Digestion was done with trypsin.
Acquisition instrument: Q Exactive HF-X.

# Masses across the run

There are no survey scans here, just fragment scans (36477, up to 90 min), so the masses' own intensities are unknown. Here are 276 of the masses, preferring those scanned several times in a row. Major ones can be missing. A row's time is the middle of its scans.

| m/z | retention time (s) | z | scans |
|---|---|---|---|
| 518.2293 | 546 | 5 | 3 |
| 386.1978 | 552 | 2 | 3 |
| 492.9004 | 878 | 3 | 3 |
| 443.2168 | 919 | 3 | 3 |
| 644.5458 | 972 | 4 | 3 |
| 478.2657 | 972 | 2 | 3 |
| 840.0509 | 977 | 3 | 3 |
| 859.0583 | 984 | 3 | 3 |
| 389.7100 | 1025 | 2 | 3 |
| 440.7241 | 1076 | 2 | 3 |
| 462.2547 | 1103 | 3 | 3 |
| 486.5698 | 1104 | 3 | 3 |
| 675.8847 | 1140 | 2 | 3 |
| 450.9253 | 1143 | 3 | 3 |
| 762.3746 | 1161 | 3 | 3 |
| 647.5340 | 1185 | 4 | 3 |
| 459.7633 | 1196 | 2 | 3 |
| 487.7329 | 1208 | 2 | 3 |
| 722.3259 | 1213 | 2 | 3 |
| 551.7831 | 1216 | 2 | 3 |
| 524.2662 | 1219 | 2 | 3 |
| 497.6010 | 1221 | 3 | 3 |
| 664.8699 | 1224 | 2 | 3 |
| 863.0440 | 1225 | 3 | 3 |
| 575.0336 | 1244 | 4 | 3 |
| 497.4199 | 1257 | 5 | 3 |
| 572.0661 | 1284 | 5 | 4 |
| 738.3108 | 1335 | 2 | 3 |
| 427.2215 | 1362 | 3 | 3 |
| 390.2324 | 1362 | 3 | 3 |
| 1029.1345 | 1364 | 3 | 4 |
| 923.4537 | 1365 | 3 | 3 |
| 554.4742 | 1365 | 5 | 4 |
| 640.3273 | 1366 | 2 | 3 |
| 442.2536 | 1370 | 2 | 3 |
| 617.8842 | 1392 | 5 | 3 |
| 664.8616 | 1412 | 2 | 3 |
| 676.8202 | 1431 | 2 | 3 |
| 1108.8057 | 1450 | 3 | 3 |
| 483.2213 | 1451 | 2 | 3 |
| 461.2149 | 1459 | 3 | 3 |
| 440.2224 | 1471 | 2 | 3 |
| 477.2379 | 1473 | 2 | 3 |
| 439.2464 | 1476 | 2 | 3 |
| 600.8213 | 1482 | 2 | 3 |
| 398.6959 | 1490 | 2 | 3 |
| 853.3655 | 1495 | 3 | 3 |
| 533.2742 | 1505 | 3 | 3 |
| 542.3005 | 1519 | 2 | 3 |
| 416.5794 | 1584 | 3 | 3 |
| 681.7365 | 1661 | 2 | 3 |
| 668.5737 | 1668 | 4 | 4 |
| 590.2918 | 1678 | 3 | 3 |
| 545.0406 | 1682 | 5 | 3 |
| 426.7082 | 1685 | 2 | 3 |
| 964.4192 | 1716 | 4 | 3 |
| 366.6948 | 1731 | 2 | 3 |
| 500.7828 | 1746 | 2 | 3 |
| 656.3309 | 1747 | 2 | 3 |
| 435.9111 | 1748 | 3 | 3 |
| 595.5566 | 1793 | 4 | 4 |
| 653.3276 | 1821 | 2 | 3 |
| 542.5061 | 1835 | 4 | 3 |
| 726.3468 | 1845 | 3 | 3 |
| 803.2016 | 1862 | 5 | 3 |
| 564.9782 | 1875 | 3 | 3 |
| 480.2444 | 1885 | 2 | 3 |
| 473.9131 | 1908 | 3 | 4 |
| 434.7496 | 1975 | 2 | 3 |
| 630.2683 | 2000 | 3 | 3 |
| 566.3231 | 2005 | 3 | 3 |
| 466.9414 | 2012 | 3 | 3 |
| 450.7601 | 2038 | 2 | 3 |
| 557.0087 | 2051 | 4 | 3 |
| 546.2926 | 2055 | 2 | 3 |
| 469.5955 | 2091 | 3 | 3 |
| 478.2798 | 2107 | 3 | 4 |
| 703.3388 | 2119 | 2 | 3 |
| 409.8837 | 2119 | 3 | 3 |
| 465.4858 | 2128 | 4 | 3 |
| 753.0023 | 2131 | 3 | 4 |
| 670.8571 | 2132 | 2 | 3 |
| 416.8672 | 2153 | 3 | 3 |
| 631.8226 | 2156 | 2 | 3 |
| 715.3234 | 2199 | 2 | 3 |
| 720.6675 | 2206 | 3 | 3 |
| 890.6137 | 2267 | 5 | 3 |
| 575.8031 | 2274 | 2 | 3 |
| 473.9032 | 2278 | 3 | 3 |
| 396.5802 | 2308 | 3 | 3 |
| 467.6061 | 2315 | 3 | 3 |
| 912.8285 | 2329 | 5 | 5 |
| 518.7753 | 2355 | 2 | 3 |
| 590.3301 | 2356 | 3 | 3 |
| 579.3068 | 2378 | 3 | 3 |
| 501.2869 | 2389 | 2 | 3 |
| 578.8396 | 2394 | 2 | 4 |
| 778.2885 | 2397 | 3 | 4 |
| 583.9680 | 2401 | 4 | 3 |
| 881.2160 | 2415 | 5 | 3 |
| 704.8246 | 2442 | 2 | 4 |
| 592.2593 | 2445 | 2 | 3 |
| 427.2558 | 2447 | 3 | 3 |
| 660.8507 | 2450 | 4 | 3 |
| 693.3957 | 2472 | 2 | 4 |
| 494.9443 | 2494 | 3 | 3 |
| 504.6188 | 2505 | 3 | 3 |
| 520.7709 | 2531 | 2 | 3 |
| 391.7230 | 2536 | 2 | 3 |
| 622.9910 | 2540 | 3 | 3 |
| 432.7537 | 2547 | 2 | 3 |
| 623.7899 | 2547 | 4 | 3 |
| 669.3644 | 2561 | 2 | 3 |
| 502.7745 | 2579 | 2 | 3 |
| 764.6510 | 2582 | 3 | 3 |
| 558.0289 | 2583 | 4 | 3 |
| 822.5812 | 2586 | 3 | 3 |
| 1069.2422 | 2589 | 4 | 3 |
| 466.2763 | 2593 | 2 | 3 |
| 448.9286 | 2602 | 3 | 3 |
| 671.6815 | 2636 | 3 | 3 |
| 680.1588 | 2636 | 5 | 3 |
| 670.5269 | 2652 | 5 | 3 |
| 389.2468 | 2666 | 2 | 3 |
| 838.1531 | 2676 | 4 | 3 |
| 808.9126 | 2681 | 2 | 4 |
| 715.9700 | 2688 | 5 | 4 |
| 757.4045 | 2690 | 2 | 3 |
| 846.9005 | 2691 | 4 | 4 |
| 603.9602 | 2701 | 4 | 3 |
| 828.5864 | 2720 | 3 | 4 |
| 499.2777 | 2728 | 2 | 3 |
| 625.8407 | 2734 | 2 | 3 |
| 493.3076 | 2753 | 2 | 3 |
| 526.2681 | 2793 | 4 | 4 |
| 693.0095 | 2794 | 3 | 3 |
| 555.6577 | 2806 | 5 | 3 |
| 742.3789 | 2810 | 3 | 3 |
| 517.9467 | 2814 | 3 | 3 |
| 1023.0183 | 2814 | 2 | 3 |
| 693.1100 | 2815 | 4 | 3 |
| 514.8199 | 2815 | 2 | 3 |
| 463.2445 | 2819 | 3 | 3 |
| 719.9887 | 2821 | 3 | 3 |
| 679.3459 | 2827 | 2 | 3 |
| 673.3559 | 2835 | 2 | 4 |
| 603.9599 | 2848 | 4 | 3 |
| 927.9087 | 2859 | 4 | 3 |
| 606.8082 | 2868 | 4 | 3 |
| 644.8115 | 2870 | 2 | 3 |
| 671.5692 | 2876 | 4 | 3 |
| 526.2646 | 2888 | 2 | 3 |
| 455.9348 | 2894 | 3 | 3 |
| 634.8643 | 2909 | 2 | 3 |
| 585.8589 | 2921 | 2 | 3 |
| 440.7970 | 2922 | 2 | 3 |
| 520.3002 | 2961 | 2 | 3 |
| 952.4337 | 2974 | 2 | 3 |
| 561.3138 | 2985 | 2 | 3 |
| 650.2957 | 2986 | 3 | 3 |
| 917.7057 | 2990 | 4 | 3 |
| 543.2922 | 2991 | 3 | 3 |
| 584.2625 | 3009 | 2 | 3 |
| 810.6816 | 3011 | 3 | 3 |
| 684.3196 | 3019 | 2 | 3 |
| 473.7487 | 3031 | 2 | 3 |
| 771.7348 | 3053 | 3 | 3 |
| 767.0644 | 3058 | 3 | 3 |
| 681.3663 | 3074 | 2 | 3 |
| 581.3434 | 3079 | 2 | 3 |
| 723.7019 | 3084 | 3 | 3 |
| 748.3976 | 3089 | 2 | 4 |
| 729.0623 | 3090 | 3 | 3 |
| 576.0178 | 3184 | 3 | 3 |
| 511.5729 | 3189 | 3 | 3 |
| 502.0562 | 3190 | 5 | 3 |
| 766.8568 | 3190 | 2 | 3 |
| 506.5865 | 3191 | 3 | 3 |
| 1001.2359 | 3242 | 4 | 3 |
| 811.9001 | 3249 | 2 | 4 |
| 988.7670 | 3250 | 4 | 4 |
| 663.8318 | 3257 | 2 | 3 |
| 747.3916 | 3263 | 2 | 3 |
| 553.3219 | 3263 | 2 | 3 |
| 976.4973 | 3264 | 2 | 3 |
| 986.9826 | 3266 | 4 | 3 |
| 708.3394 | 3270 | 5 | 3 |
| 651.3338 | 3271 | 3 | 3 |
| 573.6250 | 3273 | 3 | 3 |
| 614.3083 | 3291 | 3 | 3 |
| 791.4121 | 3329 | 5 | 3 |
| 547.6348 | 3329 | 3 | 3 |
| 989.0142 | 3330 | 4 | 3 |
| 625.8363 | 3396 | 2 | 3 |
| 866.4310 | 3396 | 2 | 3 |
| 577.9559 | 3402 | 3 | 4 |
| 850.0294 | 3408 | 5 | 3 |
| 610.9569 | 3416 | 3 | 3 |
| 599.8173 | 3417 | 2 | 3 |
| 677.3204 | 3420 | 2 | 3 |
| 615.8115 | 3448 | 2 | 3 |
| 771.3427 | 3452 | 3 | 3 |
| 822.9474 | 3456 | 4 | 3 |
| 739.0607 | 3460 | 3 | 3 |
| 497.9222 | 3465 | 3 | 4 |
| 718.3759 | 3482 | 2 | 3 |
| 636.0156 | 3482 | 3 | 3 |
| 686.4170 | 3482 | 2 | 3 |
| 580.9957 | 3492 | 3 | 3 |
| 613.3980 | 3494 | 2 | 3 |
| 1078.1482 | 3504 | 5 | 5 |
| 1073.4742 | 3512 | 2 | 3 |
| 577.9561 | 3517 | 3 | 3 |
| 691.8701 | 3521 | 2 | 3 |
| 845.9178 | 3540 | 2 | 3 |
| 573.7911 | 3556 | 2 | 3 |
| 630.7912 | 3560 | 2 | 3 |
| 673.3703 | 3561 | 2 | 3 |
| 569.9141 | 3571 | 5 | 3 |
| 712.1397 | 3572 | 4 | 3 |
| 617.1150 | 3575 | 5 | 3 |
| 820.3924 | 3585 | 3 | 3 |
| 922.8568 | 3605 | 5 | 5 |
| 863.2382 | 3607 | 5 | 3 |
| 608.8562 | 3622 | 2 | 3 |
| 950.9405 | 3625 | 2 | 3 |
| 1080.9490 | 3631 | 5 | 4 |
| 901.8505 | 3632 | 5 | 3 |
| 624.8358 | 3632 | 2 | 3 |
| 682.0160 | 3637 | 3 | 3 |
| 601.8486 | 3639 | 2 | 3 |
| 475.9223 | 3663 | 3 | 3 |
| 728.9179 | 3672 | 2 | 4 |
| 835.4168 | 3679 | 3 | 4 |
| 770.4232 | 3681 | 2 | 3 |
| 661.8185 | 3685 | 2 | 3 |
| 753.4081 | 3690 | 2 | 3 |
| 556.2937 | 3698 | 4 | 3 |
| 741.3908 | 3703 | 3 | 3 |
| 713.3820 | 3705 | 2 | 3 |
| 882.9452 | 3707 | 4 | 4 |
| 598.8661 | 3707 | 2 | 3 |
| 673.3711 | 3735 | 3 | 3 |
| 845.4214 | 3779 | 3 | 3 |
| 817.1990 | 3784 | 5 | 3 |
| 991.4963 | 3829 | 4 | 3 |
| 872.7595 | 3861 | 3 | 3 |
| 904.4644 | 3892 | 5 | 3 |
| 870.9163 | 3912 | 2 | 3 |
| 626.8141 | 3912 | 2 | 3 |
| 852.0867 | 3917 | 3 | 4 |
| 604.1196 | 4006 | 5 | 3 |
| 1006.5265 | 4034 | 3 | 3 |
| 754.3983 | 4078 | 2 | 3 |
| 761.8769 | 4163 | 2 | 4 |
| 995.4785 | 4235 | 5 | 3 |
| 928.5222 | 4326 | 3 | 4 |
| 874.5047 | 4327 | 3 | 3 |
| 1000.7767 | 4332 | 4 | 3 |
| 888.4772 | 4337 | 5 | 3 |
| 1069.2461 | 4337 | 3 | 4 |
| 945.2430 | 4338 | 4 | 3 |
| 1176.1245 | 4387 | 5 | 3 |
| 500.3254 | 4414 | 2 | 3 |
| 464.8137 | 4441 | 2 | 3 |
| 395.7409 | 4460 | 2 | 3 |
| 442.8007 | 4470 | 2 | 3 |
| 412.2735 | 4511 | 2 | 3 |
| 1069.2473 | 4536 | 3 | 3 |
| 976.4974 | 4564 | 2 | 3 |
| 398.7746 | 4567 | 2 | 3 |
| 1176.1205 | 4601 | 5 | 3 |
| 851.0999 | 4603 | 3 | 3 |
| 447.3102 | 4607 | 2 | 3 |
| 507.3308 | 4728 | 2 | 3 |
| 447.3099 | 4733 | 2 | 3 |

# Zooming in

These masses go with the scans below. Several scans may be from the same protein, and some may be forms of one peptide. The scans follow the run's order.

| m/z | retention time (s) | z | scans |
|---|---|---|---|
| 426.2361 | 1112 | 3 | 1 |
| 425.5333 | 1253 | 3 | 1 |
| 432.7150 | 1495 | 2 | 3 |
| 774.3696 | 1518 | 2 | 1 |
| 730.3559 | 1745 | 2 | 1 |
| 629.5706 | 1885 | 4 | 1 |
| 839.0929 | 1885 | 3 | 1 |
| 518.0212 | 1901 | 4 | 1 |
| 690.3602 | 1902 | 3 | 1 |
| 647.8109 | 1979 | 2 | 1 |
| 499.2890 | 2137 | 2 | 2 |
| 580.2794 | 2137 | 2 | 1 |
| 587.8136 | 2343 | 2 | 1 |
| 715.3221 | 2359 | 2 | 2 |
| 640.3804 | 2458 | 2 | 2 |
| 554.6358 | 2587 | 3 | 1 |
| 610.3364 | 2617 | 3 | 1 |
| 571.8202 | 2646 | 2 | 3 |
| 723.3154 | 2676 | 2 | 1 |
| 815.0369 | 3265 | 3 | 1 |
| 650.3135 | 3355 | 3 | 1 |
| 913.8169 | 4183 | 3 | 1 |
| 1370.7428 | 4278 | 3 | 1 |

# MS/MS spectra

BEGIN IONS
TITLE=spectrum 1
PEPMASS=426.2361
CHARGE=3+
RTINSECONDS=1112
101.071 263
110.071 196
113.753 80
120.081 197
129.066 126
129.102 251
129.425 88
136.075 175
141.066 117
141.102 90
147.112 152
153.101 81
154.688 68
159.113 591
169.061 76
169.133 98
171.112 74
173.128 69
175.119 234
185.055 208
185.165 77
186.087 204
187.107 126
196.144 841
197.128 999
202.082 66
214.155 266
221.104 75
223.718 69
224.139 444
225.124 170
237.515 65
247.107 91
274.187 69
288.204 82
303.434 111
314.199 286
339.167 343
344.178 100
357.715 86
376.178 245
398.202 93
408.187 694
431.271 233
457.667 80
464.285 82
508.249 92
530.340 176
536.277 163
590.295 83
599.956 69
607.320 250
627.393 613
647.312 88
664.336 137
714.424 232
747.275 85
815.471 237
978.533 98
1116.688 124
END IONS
What it could be:
1. LGQYTSPVAK[Carbamidomethyl]R (0.75)
Ion assignments:
101.071	immonium Q
136.075	immonium Y
153.101	b(2)-H2O
171.112	b(2)
175.119	y(1)
314.199	y(5)++
357.715	y(6)++
431.271	y(3)
530.340	y(4)
627.393	y(5)
714.424	y(6)
815.471	y(7)
978.533	y(8)

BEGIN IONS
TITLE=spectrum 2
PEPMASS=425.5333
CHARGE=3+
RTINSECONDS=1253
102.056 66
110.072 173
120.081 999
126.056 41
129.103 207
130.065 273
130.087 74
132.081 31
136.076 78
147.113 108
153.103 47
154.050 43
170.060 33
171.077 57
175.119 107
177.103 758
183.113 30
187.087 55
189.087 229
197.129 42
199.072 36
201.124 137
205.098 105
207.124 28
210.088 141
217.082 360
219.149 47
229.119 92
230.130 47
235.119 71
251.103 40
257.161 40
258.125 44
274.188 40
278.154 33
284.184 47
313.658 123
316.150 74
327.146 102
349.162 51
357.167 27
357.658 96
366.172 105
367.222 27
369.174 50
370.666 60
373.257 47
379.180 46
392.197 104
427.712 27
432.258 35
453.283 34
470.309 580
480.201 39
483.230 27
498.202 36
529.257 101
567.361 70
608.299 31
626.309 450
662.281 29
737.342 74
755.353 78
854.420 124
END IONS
What it could be:
1. GFSEVEPHNMK (0.99)
Ion assignments:
102.056	immonium E
110.072	immonium H
120.081	immonium F
129.103	y(1)-H2O
130.087	y(1)-NH3
147.113	y(1)
177.103	a(2)
187.087	b(2)-H2O
189.087	int(SE-CO)
199.072	int(SE-H2O)
201.124	int(EV-CO)
205.098	b(2)
207.124	int(PH-CO)
217.082	int(SE)
229.119	int(EV)
235.119	int(PH)
278.154	y(2)
313.658	y(5)++
316.150	int(SEV)
349.162	int(PHN)
369.174	y(6)-H2O++
392.197	y(3)
427.712	y(7)++
480.201	int(PHNM)
483.230	y(8)-H2O++
529.257	y(4)
626.309	y(5)
737.342	y(6)-H2O
755.353	y(6)
854.420	y(7)

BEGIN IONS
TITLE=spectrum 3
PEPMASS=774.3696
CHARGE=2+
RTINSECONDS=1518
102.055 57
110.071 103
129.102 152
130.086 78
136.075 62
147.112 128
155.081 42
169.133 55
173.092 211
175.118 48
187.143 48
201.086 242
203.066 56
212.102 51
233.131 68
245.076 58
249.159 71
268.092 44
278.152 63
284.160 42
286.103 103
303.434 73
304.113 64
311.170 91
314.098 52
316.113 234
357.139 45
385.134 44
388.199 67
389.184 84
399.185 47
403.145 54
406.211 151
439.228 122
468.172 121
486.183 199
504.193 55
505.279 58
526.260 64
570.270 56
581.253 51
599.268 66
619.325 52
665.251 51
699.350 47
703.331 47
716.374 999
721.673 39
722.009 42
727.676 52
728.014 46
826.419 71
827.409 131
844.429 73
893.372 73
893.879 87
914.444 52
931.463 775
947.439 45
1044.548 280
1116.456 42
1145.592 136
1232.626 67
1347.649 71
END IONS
What it could be:
1. AEDSTISQPNVQMK (0.99)
Ion assignments:
102.055	immonium E
129.102	y(1)-H2O
130.086	y(1)-NH3
147.112	y(1)
173.092	a(2)
201.086	b(2)
203.066	int(DS)
212.102	int(PN)
245.076	int(ED)
278.152	y(2)
286.103	int(DST-H2O)
304.113	int(DST)
311.170	int(PNV)
316.113	b(3)
385.134	b(4)-H2O
388.199	y(3)-H2O
389.184	y(3)-NH3
403.145	b(4)
406.211	y(3)
439.228	int(QPNV)
486.183	b(5)-H2O
504.193	b(5)
505.279	y(4)
570.270	int(PNVQM)
599.268	b(6)-H2O
619.325	y(5)
699.350	y(6)-NH3
716.374	y(6)
827.409	y(7)-NH3
844.429	y(7)
914.444	y(8)-NH3
931.463	y(8)
1044.548	y(9)
1145.592	y(10)
1232.626	y(11)
1347.649	y(12)

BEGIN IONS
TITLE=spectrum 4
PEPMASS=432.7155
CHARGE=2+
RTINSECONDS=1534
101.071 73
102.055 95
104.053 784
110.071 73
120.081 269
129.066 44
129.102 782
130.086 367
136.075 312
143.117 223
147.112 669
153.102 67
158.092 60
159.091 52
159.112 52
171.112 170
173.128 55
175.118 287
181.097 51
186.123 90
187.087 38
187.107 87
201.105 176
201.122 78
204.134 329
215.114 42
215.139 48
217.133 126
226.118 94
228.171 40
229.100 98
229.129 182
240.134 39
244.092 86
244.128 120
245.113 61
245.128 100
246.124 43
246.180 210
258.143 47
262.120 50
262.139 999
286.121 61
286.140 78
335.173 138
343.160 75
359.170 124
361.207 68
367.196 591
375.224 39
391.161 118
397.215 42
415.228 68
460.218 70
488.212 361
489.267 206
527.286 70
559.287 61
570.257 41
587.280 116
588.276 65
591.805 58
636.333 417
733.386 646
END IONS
What it could be:
1. MPFNEVK (0.90)
Ion assignments:
102.055	immonium E
104.053	immonium M
120.081	immonium F
129.102	y(1)-H2O
130.086	y(1)-NH3
147.112	y(1)
201.105	a(2)
228.171	y(2)-H2O
229.100	b(2)
246.180	y(2)
343.160	int(NEV)
359.170	int(PFN)
367.196	y(6)++
375.224	y(3)
391.161	int(FNE)
488.212	int(PFNE)
489.267	y(4)
587.280	int(PFNEV)
636.333	y(5)
733.386	y(6)

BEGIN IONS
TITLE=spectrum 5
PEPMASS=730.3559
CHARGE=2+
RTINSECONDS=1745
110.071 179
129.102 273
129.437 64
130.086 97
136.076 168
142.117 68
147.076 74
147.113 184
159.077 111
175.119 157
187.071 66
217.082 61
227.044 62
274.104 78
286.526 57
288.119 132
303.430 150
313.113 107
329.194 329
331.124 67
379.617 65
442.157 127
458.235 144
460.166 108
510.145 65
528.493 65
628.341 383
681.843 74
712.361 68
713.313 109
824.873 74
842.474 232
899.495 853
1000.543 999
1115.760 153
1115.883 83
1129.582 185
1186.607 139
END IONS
What it could be:
1. GDTGETGITGIEGPR (0.99)
Ion assignments:
159.077	int(TG)
175.119	y(1)
187.071	int(GE)
217.082	int(DT)
274.104	b(3)
288.119	int(TGE)
313.113	b(4)-H2O
329.194	y(3)
331.124	b(4)
442.157	b(5)-H2O
458.235	y(4)
460.166	b(5)
628.341	y(6)
712.361	y(7)-NH3
713.313	b(8)-H2O
842.474	y(8)
899.495	y(9)
1000.543	y(10)
1129.582	y(11)
1186.607	y(12)

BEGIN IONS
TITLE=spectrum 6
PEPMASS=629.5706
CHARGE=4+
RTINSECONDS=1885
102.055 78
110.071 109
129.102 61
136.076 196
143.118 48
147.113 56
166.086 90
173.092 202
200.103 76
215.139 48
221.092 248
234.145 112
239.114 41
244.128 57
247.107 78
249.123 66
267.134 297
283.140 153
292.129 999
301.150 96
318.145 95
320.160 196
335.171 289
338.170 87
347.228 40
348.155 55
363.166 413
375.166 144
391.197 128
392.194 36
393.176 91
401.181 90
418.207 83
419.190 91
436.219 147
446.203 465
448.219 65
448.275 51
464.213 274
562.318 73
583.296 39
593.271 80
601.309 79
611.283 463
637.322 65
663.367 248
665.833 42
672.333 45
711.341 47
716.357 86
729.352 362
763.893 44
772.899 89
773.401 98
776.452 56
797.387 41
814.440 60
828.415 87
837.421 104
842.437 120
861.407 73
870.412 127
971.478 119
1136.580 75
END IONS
What it could be:
1. VREEGTGLELTGHGSSEITNTLSK (0.99)
Ion assignments:
102.055	immonium E
110.071	immonium H
129.102	y(1)-H2O
147.113	y(1)
234.145	y(2)
249.123	b(4)-NH3++
347.228	y(3)
448.275	y(4)
562.318	y(5)
637.322	y(12)++
663.367	y(6)
665.833	y(13)++
672.333	b(6)
711.341	b(7)-H2O
716.357	y(14)++
729.352	b(7)
763.893	y(15)-H2O++
772.899	y(15)++
773.401	y(15)++ M+1
776.452	y(7)
814.440	a(8)
828.415	y(16)-H2O++
837.421	y(16)++
842.437	b(8)
861.407	b(17)-H2O++
870.412	b(17)++
971.478	b(9)
1136.580	y(11)

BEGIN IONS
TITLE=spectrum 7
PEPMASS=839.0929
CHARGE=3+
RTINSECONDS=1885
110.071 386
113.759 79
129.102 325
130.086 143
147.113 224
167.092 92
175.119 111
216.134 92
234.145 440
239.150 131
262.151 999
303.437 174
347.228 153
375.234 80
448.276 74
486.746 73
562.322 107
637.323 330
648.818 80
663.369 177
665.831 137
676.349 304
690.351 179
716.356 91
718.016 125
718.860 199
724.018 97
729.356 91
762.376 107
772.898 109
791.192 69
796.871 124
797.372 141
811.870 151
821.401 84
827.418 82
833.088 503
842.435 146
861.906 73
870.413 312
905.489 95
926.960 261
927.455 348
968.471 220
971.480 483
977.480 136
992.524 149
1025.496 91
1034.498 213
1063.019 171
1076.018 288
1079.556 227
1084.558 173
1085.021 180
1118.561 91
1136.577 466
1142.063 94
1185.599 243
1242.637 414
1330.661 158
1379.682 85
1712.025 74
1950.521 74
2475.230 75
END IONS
The same neutral mass as scan 6, at another charge and at about the same time. Recurring here: scan 6's y(4), y(5), y(6), y(11), y(12)++, y(13)++, y(14)++ and y(15)++.
What it could be:
1. VREEGTGLELTGHGSSEITNTLSK (0.99)
Ion assignments:
110.071	immonium H
129.102	y(1)-H2O
130.086	y(1)-NH3
147.113	y(1)
216.134	y(2)-H2O
234.145	y(2)
239.150	b(2)-NH3
347.228	y(3)
448.276	y(4)
562.322	y(5)
637.323	y(12)++
663.369	y(6)
665.831	y(13)++
690.351	b(13)++
716.356	y(14)++
718.860	b(14)++
729.356	b(7)
762.376	b(15)++
772.898	y(15)++
797.372	b(16)-NH3++
833.088	parent-H2O+++
842.435	b(8)
861.906	b(17)-NH3++
870.413	b(17)++
905.489	y(8)
926.960	b(18)++
927.455	b(18)++ M+1
968.471	b(19)-H2O++
971.480	b(9)
977.480	b(19)++
992.524	y(9)
1025.496	b(20)-H2O++
1034.498	b(20)++
1076.018	b(21)-H2O++
1079.556	y(10)
1084.558	b(10)
1085.021	b(21)++
1118.561	y(11)-H2O
1136.577	y(11)
1185.599	b(11)
1242.637	b(12)
1330.661	y(13)
1379.682	b(13)

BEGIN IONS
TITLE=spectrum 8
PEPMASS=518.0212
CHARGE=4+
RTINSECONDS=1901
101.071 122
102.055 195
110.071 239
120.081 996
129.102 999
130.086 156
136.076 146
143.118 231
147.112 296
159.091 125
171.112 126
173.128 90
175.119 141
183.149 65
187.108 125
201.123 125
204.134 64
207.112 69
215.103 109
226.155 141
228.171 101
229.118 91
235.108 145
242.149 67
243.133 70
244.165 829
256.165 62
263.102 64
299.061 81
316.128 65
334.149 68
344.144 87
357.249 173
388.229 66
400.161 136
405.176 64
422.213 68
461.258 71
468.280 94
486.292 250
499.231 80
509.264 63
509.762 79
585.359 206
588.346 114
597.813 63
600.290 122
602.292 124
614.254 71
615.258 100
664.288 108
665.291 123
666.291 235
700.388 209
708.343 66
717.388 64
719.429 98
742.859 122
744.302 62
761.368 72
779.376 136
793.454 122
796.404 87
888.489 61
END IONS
What it could be:
1. AVNHANTAKEVSFDVELPK (0.99)
Ion assignments:
102.055	immonium E
110.071	immonium H
120.081	immonium F
129.102	y(1)-H2O
130.086	y(1)-NH3
143.118	a(2)
147.112	y(1)
171.112	b(2)
187.108	int(VS)
201.123	int(EV-CO)
207.112	int(SF-CO)
215.103	int(DV)
226.155	y(2)-H2O
229.118	int(EV)
235.108	int(SF)
243.133	int(EL)
244.165	y(2)
344.144	int(DVE)
357.249	y(3)
422.213	b(4)
468.280	y(4)-H2O
486.292	y(4)
509.762	b(10)-H2O++
585.359	y(5)
700.388	y(6)
708.343	b(7)
742.859	b(14)++
761.368	b(8)-H2O
779.376	b(8)
Further peaks fit a co-eluting peptide: DFHVDEQTTVKVPMM[Oxidation]NR [z=4] - y(1) 175.119, b(2) 263.102, b(3) 400.161, b(4) 499.231, b(5) 614.254, y(5) 664.288

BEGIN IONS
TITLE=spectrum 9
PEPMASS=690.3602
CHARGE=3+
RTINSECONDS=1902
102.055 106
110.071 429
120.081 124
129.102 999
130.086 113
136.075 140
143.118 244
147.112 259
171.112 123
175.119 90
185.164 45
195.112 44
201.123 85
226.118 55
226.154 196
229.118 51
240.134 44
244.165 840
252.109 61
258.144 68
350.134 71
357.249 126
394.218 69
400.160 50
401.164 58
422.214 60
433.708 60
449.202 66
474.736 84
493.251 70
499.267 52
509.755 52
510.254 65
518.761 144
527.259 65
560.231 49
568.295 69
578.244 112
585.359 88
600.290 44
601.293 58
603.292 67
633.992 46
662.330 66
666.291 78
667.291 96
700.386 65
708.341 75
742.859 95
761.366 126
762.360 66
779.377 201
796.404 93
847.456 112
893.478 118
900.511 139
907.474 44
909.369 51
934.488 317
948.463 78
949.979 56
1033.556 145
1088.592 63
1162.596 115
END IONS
Same neutral mass as scan 8, at another charge and at about the same time. Shared peaks include scan 8's b(7), b(8), b(14)++, y(1), y(2), y(3), y(5) and y(6).
What it could be:
1. AVNHANTAKEVSFDVELPK (0.99)
Ion assignments:
102.055	immonium E
110.071	immonium H
120.081	immonium F
129.102	y(1)-H2O
130.086	y(1)-NH3
143.118	a(2)
147.112	y(1)
171.112	b(2)
201.123	int(EV-CO)
226.154	y(2)-H2O
229.118	int(EV)
240.134	int(KE-H2O)
244.165	y(2)
252.109	int(NH)
258.144	int(KE)
350.134	int(SFD)
357.249	y(3)
394.218	a(4)
422.214	b(4)
449.202	int(VSFD)
493.251	b(5)
509.755	b(10)-H2O++
510.254	b(10)-H2O++ M+1
518.761	b(10)++
568.295	b(11)++
585.359	y(5)
603.292	b(12)-NH3++
700.386	y(6)
708.341	b(7)
742.859	b(14)++
761.366	b(8)-H2O
779.377	b(8)
847.456	y(7)
907.474	b(9)
934.488	y(8)
949.979	y(17)++
1033.556	y(9)
1162.596	y(10)

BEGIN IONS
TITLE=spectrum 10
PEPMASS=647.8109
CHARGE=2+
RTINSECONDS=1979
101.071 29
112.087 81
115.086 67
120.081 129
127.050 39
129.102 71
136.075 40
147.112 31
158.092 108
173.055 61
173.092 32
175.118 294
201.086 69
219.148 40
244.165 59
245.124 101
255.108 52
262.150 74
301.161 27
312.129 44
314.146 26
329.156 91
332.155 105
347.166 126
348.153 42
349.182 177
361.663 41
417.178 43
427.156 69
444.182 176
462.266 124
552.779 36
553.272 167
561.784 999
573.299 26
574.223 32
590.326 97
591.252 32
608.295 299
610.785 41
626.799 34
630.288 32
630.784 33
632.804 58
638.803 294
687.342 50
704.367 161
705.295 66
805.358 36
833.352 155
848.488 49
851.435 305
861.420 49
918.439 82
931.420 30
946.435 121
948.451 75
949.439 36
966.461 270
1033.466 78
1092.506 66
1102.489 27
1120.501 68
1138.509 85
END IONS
What it could be:
1. GDRDFNQLSSR (0.99)
Ion assignments:
101.071	immonium Q
112.087	immonium R-NH3
120.081	immonium F
158.092	y(1)-NH3
173.055	b(2)
175.118	y(1)
245.124	y(2)-NH3
262.150	y(2)
301.161	a(3)
312.129	b(3)-NH3
329.156	b(3)
332.155	y(3)-NH3
349.182	y(3)
417.178	b(7)++
427.156	b(4)-NH3
444.182	b(4)
462.266	y(4)
552.779	y(9)-H2O++
553.272	y(9)-NH3++
561.784	y(9)++
573.299	y(5)-NH3
574.223	b(5)-NH3
590.326	y(5)
591.252	b(5)
610.785	y(10)-NH3++
638.803	parent-H2O++
687.342	y(6)-NH3
704.367	y(6)
705.295	b(6)
805.358	a(7)
833.352	b(7)
851.435	y(7)
918.439	a(8)
946.435	b(8)
948.451	y(8)-H2O
949.439	y(8)-NH3
966.461	y(8)
1033.466	b(9)
1092.506	a(10)
1102.489	b(10)-H2O
1120.501	b(10)

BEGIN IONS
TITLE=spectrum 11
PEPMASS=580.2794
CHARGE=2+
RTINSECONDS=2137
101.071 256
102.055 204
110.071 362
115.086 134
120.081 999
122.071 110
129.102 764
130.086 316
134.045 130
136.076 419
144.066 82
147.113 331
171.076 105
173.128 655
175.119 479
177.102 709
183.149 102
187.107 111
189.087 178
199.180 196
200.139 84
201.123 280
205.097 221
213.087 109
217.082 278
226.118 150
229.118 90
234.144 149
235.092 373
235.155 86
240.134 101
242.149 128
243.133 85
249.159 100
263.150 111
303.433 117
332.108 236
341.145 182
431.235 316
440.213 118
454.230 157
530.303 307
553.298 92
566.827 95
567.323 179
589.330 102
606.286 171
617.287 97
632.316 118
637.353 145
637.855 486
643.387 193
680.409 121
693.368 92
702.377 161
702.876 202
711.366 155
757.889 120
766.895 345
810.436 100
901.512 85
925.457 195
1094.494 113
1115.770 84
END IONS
What it could be:
1. LPDQVTGVDTD (0.90)
Ion assignments:
101.071	immonium Q
134.045	y(1)
183.149	a(2)
217.082	y(2)-H2O
235.092	y(2)
332.108	y(3)-H2O
454.230	b(4)
553.298	b(5)
711.366	b(7)
810.436	b(8)
925.457	b(9)

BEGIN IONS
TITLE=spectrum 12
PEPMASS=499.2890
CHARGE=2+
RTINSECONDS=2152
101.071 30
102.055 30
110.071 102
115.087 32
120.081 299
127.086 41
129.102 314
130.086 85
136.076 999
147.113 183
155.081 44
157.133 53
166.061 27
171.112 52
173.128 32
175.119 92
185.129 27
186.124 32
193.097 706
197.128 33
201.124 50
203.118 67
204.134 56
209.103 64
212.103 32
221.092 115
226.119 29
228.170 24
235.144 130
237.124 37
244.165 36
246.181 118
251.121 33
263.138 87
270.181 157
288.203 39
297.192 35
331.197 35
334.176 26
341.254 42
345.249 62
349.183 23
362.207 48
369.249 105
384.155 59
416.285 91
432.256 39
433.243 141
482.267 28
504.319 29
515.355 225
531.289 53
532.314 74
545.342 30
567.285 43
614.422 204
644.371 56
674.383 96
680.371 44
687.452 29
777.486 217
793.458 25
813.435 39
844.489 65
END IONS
What it could be:
1. GYYVVAVVK (0.99)
Ion assignments:
129.102	y(1)-H2O
130.086	y(1)-NH3
136.076	immonium Y
147.113	y(1)
171.112	int(VA)
193.097	a(2)
221.092	b(2)
228.170	y(2)-H2O
235.144	int(YV-CO)
246.181	y(2)
263.138	int(YV)
270.181	int(VVA)
345.249	y(3)
362.207	int(YVV)
369.249	int(VVAV)
384.155	b(3)
416.285	y(4)
433.243	int(YVVA)
515.355	y(5)
614.422	y(6)
777.486	y(7)

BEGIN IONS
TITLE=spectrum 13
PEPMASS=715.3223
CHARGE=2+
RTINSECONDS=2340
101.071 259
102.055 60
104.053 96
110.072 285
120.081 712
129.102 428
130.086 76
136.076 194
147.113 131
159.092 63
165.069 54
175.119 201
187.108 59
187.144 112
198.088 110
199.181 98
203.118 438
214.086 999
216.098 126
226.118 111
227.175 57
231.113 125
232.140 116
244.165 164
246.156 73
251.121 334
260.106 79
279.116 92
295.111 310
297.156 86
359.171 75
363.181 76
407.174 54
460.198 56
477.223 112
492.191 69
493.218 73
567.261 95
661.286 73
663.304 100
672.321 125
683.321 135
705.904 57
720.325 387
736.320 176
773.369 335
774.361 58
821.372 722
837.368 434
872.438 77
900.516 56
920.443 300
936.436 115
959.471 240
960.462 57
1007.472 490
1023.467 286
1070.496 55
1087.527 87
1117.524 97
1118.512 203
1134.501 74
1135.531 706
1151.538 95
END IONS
What it could be:
1. FM[Oxidation]QSVTGWNMGR (0.99)
Ion assignments:
101.071	immonium Q
104.053	immonium M
120.081	immonium F
159.092	immonium W
175.119	y(1)
231.113	b(2)-CH4SO
232.140	y(2)
295.111	b(2)
359.171	b(3)-CH4SO
363.181	y(3)
460.198	y(4)-NH3
477.223	y(4)
492.191	b(4)-H2O
663.304	y(5)
683.321	parent-CH4SO++
720.325	y(6)
821.372	y(7)
920.443	y(8)
1007.472	y(9)
1117.524	y(10)-H2O
1118.512	y(10)-NH3
1134.501	b(10)-CH4SO
1135.531	y(10)

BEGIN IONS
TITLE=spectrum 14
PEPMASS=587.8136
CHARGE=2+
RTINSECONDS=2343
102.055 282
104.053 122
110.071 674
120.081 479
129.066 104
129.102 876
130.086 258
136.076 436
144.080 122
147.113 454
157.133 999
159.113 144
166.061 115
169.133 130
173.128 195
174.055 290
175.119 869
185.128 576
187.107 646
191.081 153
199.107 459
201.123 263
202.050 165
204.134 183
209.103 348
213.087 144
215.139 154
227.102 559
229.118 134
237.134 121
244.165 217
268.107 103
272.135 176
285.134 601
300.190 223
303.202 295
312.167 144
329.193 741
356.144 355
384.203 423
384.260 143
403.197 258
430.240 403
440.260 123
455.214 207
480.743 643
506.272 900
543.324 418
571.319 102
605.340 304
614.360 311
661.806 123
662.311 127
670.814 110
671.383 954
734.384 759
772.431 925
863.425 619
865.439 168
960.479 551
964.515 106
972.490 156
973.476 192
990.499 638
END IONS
What it could be:
1. ALW[Dioxidation]TGALTPGR (0.90)
Ion assignments:
157.133	a(2)
175.119	y(1)
185.128	b(2)
312.167	y(3)-NH3
329.193	y(3)
403.197	b(3)
430.240	y(4)
543.324	y(5)
614.360	y(6)
671.383	y(7)
772.431	y(8)
972.490	y(9)-H2O
973.476	y(9)-NH3
990.499	y(9)

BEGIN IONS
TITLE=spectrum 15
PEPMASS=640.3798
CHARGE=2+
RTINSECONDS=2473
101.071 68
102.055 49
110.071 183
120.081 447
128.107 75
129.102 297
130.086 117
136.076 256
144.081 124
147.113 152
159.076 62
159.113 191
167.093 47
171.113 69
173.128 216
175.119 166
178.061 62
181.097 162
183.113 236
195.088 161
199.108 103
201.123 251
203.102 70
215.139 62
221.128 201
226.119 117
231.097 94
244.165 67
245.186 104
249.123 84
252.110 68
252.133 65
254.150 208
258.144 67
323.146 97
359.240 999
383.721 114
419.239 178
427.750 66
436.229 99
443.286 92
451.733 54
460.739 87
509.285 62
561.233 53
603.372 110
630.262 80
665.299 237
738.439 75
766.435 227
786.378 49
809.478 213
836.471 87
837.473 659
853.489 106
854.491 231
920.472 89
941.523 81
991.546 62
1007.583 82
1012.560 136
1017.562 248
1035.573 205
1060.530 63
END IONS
What it could be:
1. RHPVLYAPTIL (0.50)
Ion assignments:
110.071	immonium H
136.076	immonium Y
245.186	y(2)
383.721	b(6)++
419.239	b(7)++
443.286	y(4)
509.285	b(9)-H2O++
603.372	b(5)
738.439	a(6)
766.435	b(6)
809.478	a(7)
837.473	b(7)
1007.583	a(9)
1017.562	b(9)-H2O
1035.573	b(9)

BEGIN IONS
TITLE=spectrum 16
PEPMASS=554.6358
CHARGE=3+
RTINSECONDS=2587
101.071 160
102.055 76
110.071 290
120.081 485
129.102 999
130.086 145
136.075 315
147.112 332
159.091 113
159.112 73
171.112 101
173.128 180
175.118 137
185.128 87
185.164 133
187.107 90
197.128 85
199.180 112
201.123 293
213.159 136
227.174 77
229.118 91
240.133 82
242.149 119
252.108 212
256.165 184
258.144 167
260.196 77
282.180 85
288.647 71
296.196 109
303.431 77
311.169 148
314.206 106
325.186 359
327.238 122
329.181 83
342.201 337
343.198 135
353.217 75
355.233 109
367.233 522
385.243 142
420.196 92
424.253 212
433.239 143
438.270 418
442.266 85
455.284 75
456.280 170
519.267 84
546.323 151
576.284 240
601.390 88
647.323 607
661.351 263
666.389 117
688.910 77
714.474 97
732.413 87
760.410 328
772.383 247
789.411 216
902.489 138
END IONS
What it could be:
1. HNPAVGALLQDLGTQK (0.99)
Ion assignments:
101.071	immonium Q
110.071	immonium H
129.102	y(1)-H2O
130.086	y(1)-NH3
147.112	y(1)
242.149	int(GAL)
252.108	b(2)
258.144	y(2)-NH3
288.647	b(6)++
325.186	int(PAVG)
355.233	int(LLQ)
420.196	b(4)
433.239	y(4)
519.267	b(5)
546.323	y(5)
576.284	b(6)
647.323	b(7)
661.351	y(6)
732.413	a(8)
760.410	b(8)
772.383	y(7)-NH3
789.411	y(7)
902.489	y(8)

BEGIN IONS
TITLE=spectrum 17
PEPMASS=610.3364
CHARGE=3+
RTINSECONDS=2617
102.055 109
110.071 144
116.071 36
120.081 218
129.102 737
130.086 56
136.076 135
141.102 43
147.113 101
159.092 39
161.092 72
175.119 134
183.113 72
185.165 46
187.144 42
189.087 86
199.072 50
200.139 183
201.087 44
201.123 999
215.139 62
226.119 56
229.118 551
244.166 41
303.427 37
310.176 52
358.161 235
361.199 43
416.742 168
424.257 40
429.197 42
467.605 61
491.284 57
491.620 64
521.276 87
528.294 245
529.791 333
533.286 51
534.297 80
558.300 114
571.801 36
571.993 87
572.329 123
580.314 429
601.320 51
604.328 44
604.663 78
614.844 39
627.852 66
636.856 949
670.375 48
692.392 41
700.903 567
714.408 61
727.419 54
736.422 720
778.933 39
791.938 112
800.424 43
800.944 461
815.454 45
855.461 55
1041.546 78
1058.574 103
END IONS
What it could be:
1. DLEAKLTPETLTRWR (0.99)
Ion assignments:
102.055	immonium E
159.092	immonium W
175.119	y(1)
187.144	int(LT-CO)
200.139	int(AK)
201.087	int(EA)
201.123	a(2)
215.139	int(LT)
229.118	b(2)
358.161	b(3)
361.199	y(2)
416.742	y(6)++
429.197	b(4)
491.284	y(12)+++
491.620	y(12)+++ M+1
521.276	y(8)-NH3++
529.791	y(8)++
534.297	y(13)+++
571.801	y(9)-NH3++
571.993	y(14)+++
572.329	y(14)+++ M+1
580.314	y(9)++
601.320	y(4)-NH3
604.328	parent-H2O+++
604.663	parent-NH3+++
627.852	y(10)-H2O++
636.856	y(10)++
670.375	b(6)
692.392	y(11)-NH3++
700.903	y(11)++
714.408	y(5)-NH3
727.419	y(12)-H2O++
736.422	y(12)++
791.938	y(13)-H2O++
800.944	y(13)++
815.454	y(6)-NH3
1041.546	y(8)-NH3
1058.574	y(8)

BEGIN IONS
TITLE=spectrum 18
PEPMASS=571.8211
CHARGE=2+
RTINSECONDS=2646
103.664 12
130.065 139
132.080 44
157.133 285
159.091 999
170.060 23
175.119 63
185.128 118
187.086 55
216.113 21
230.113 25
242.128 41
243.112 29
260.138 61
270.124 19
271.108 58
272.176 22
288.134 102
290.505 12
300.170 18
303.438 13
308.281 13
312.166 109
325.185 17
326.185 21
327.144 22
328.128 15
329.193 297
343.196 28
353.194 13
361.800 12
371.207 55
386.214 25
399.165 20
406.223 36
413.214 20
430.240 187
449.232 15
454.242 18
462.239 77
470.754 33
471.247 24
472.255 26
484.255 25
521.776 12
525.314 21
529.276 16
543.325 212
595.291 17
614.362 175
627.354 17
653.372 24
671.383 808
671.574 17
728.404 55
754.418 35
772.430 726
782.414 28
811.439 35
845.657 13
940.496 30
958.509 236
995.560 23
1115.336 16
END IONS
Against scan 14, the neutral mass is about 31.98 Da lighter. Recurring here: that scan's b(2), y(1), y(3), y(4), y(5), y(6), y(7) and y(8). Moved by the same mass: scan 14's b(3) to 371.207, y(9) to 958.509.
What it could be:
1. ALWTGALTPGR (0.99)
Ion assignments:
157.133	a(2)
159.091	immonium W
175.119	y(1)
185.128	b(2)
230.113	int(TGA)
260.138	int(WT-CO)
270.124	int(WT-H2O)
272.176	int(LW-CO)
288.134	int(WT)
300.170	int(LW)
312.166	y(3)-NH3
329.193	y(3)
343.196	int(TGAL)
353.194	b(3)-H2O
371.207	b(3)
413.214	y(4)-NH3
430.240	y(4)
454.242	b(4)-H2O
470.754	y(9)-H2O++
471.247	y(9)-NH3++
472.255	b(4)
525.314	y(5)-H2O
529.276	b(5)
543.325	y(5)
614.362	y(6)
653.372	y(7)-H2O
671.383	y(7)
754.418	y(8)-H2O
772.430	y(8)
940.496	y(9)-H2O
958.509	y(9)

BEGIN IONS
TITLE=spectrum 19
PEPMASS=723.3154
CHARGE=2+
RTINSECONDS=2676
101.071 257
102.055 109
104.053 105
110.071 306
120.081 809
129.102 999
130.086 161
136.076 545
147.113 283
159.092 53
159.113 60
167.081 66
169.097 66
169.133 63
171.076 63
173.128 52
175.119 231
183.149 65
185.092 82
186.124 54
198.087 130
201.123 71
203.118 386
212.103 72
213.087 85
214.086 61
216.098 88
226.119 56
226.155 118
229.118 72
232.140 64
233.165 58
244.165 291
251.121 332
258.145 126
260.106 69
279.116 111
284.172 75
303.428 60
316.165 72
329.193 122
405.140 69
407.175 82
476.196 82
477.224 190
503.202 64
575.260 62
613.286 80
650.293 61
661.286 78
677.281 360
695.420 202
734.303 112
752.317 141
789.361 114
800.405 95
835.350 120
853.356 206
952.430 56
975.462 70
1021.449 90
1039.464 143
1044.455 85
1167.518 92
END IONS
Against scan 13, the neutral mass is about 15.99 Da heavier. The peaks in common include scan 13's y(1), y(2) and y(4).
What it could be:
1. FMQSVTGW[Dioxidation]NMGR (0.85)
Ion assignments:
101.071	immonium Q
104.053	immonium M
120.081	immonium F
159.092	immonium W
175.119	y(1)
232.140	y(2)
251.121	a(2)
258.145	int(VTG)
279.116	b(2)
407.175	b(3)
476.196	b(4)-H2O
477.224	y(4)
575.260	b(5)-H2O
752.317	y(6)
835.350	y(7)-H2O
853.356	y(7)
952.430	y(8)
1021.449	y(9)-H2O
1039.464	y(9)
1167.518	y(10)

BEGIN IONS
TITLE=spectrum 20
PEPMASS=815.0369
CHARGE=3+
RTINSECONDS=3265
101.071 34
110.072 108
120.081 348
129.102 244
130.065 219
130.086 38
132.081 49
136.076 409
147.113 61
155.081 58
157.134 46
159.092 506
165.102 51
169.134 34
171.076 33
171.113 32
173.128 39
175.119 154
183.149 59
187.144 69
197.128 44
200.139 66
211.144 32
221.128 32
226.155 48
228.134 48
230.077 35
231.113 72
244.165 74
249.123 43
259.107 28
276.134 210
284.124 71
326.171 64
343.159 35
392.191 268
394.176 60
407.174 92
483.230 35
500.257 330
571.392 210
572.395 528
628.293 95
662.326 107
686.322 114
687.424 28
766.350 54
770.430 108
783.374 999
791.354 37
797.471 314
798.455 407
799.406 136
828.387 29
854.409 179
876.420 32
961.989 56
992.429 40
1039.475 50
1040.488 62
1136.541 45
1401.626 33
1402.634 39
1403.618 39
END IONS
What it could be:
1. FTYPTGGSLDYSNWAPGEPNNR (0.90)
Ion assignments:
120.081	immonium F
136.076	immonium Y
155.081	int(PG)
159.092	immonium W
175.119	y(1)
221.128	a(2)
231.113	b(2)-H2O
249.123	b(2)
284.124	int(PGE)
392.191	y(7)++
394.176	b(3)-H2O
483.230	y(4)-NH3
500.257	y(4)
686.322	y(6)
766.350	y(7)-NH3
783.374	y(7)
854.409	y(8)
1039.475	b(10)
1040.488	y(9)
1403.618	b(13)

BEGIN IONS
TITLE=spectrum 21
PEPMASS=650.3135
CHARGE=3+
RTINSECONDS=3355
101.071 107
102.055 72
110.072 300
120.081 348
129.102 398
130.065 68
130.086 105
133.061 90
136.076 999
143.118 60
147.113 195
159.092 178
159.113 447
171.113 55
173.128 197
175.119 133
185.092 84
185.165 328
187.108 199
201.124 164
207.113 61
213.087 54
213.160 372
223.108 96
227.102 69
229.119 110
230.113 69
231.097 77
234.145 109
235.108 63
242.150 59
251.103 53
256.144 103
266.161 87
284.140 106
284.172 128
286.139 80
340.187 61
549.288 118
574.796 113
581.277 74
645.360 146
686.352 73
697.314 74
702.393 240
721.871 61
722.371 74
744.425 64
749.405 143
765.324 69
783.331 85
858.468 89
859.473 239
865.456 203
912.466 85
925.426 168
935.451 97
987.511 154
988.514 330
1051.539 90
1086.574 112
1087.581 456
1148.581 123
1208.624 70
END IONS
What it could be:
1. QTSYSFSPWYGFTIHK (0.99)
Ion assignments:
101.071	a(1)
110.072	immonium H
120.081	immonium F
129.102	y(1)-H2O
130.086	y(1)-NH3
136.076	immonium Y
147.113	y(1)
159.092	immonium W
213.087	b(2)-NH3
230.113	b(2)
266.161	y(2)-H2O
284.172	y(2)
574.796	y(9)++
702.393	y(6)
783.331	b(7)-H2O
865.456	y(7)
1051.539	y(8)
1148.581	y(9)
Further peaks fit a co-eluting peptide: VLVENVEDLIR [z=2] - y(1) 175.119, b(2) 213.160, y(5) 645.360, y(6) 744.425, y(7) 858.468, y(8) 987.511, y(9) 1086.574

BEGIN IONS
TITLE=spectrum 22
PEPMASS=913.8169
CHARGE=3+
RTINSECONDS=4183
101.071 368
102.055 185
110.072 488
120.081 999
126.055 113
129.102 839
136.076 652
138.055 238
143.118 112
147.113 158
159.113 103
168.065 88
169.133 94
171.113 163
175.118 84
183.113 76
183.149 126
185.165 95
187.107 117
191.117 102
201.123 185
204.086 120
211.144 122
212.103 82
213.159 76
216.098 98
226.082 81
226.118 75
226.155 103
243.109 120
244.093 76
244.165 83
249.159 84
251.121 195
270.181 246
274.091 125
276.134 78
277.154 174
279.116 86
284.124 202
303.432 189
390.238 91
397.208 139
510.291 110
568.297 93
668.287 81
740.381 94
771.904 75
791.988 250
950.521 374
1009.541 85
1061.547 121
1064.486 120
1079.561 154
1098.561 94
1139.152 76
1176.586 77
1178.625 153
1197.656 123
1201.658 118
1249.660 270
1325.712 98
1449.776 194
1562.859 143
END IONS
What it could be:
1. MFQNFPADLLLSLAVEPLTAHFHK (0.99)
Ion assignments:
101.071	immonium Q
102.055	immonium E
110.072	immonium H
120.081	immonium F
129.102	y(1)-H2O
147.113	y(1)
251.121	a(2)
279.116	b(2)
284.124	int(PAD)
397.208	int(PADL)
510.291	int(PADLL)
568.297	y(4)
668.287	b(5)
740.381	y(6)
950.521	y(8)
1061.547	y(9)-H2O
1064.486	b(9)
1079.561	y(9)
1178.625	y(10)
1249.660	y(11)
1449.776	y(13)
1562.859	y(14)

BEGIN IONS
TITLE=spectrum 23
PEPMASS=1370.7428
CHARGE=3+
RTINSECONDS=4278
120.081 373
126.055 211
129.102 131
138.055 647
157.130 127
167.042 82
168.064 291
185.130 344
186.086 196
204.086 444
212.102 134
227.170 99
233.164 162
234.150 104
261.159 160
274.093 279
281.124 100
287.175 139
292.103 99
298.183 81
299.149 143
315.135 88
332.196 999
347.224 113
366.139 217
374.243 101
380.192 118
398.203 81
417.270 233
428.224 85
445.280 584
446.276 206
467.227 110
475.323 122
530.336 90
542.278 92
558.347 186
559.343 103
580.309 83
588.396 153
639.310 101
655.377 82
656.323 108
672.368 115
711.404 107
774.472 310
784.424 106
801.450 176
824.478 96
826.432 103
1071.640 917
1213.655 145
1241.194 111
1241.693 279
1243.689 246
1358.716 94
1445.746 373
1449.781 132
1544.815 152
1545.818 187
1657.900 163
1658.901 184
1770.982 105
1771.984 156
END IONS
What it could be:
1. AIFILNEANNLGMLDPNSVSLIILVSDGDPTVGELKLSK (0.90)
Ion assignments:
120.081	immonium F
129.102	y(1)-H2O
185.130	b(2)
186.086	int(AN)
212.102	int(PN)
233.164	int(IF-CO)
261.159	int(IF)
332.196	b(3)
374.243	int(IFI)
398.203	int(PNSV)
445.280	b(4)
475.323	y(4)
655.377	b(6)-NH3
774.472	y(7)
784.424	b(7)-NH3
801.450	b(7)
1071.640	y(10)
1213.655	b(11)
1241.194	y(24)++
1241.693	y(24)++ M+1
1243.689	y(12)
1358.716	y(13)
1445.746	y(14)
1544.815	y(15)
1545.818	y(15) M+1
1657.900	y(16)
1658.901	y(16) M+1
1770.982	y(17)
1771.984	y(17) M+1

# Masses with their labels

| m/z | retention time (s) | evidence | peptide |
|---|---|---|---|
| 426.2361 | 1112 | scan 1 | LGQYTSPVAK[Carbamidomethyl]R (uncertain) |
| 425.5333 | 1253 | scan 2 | GFSEVEPHNMK |
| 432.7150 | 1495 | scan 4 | MPFNEVK |
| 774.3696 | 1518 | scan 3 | AEDSTISQPNVQMK |
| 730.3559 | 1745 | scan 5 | GDTGETGITGIEGPR |
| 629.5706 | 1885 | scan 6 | VREEGTGLELTGHGSSEITNTLSK |
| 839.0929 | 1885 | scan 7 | VREEGTGLELTGHGSSEITNTLSK |
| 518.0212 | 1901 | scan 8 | AVNHANTAKEVSFDVELPK |
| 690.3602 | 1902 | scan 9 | AVNHANTAKEVSFDVELPK |
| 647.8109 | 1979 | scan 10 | GDRDFNQLSSR |
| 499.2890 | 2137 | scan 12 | GYYVVAVVK |
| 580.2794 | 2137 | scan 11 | LPDQVTGVDTD |
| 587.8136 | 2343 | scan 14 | ALW[Dioxidation]TGALTPGR |
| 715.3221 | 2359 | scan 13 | FM[Oxidation]QSVTGWNMGR |
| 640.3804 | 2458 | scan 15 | RHPVLYAPTIL (uncertain) |
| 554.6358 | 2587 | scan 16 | HNPAVGALLQDLGTQK |
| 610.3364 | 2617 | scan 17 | DLEAKLTPETLTRWR |
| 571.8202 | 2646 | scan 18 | ALWTGALTPGR |
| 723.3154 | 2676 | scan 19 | FMQSVTGW[Dioxidation]NMGR |
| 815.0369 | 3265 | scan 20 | FTYPTGGSLDYSNWAPGEPNNR |
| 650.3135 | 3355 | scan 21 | QTSYSFSPWYGFTIHK |
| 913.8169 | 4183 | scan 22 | MFQNFPADLLLSLAVEPLTAHFHK |
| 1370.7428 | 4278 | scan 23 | AIFILNEANNLGMLDPNSVSLIILVSDGDPTVGELKLSK |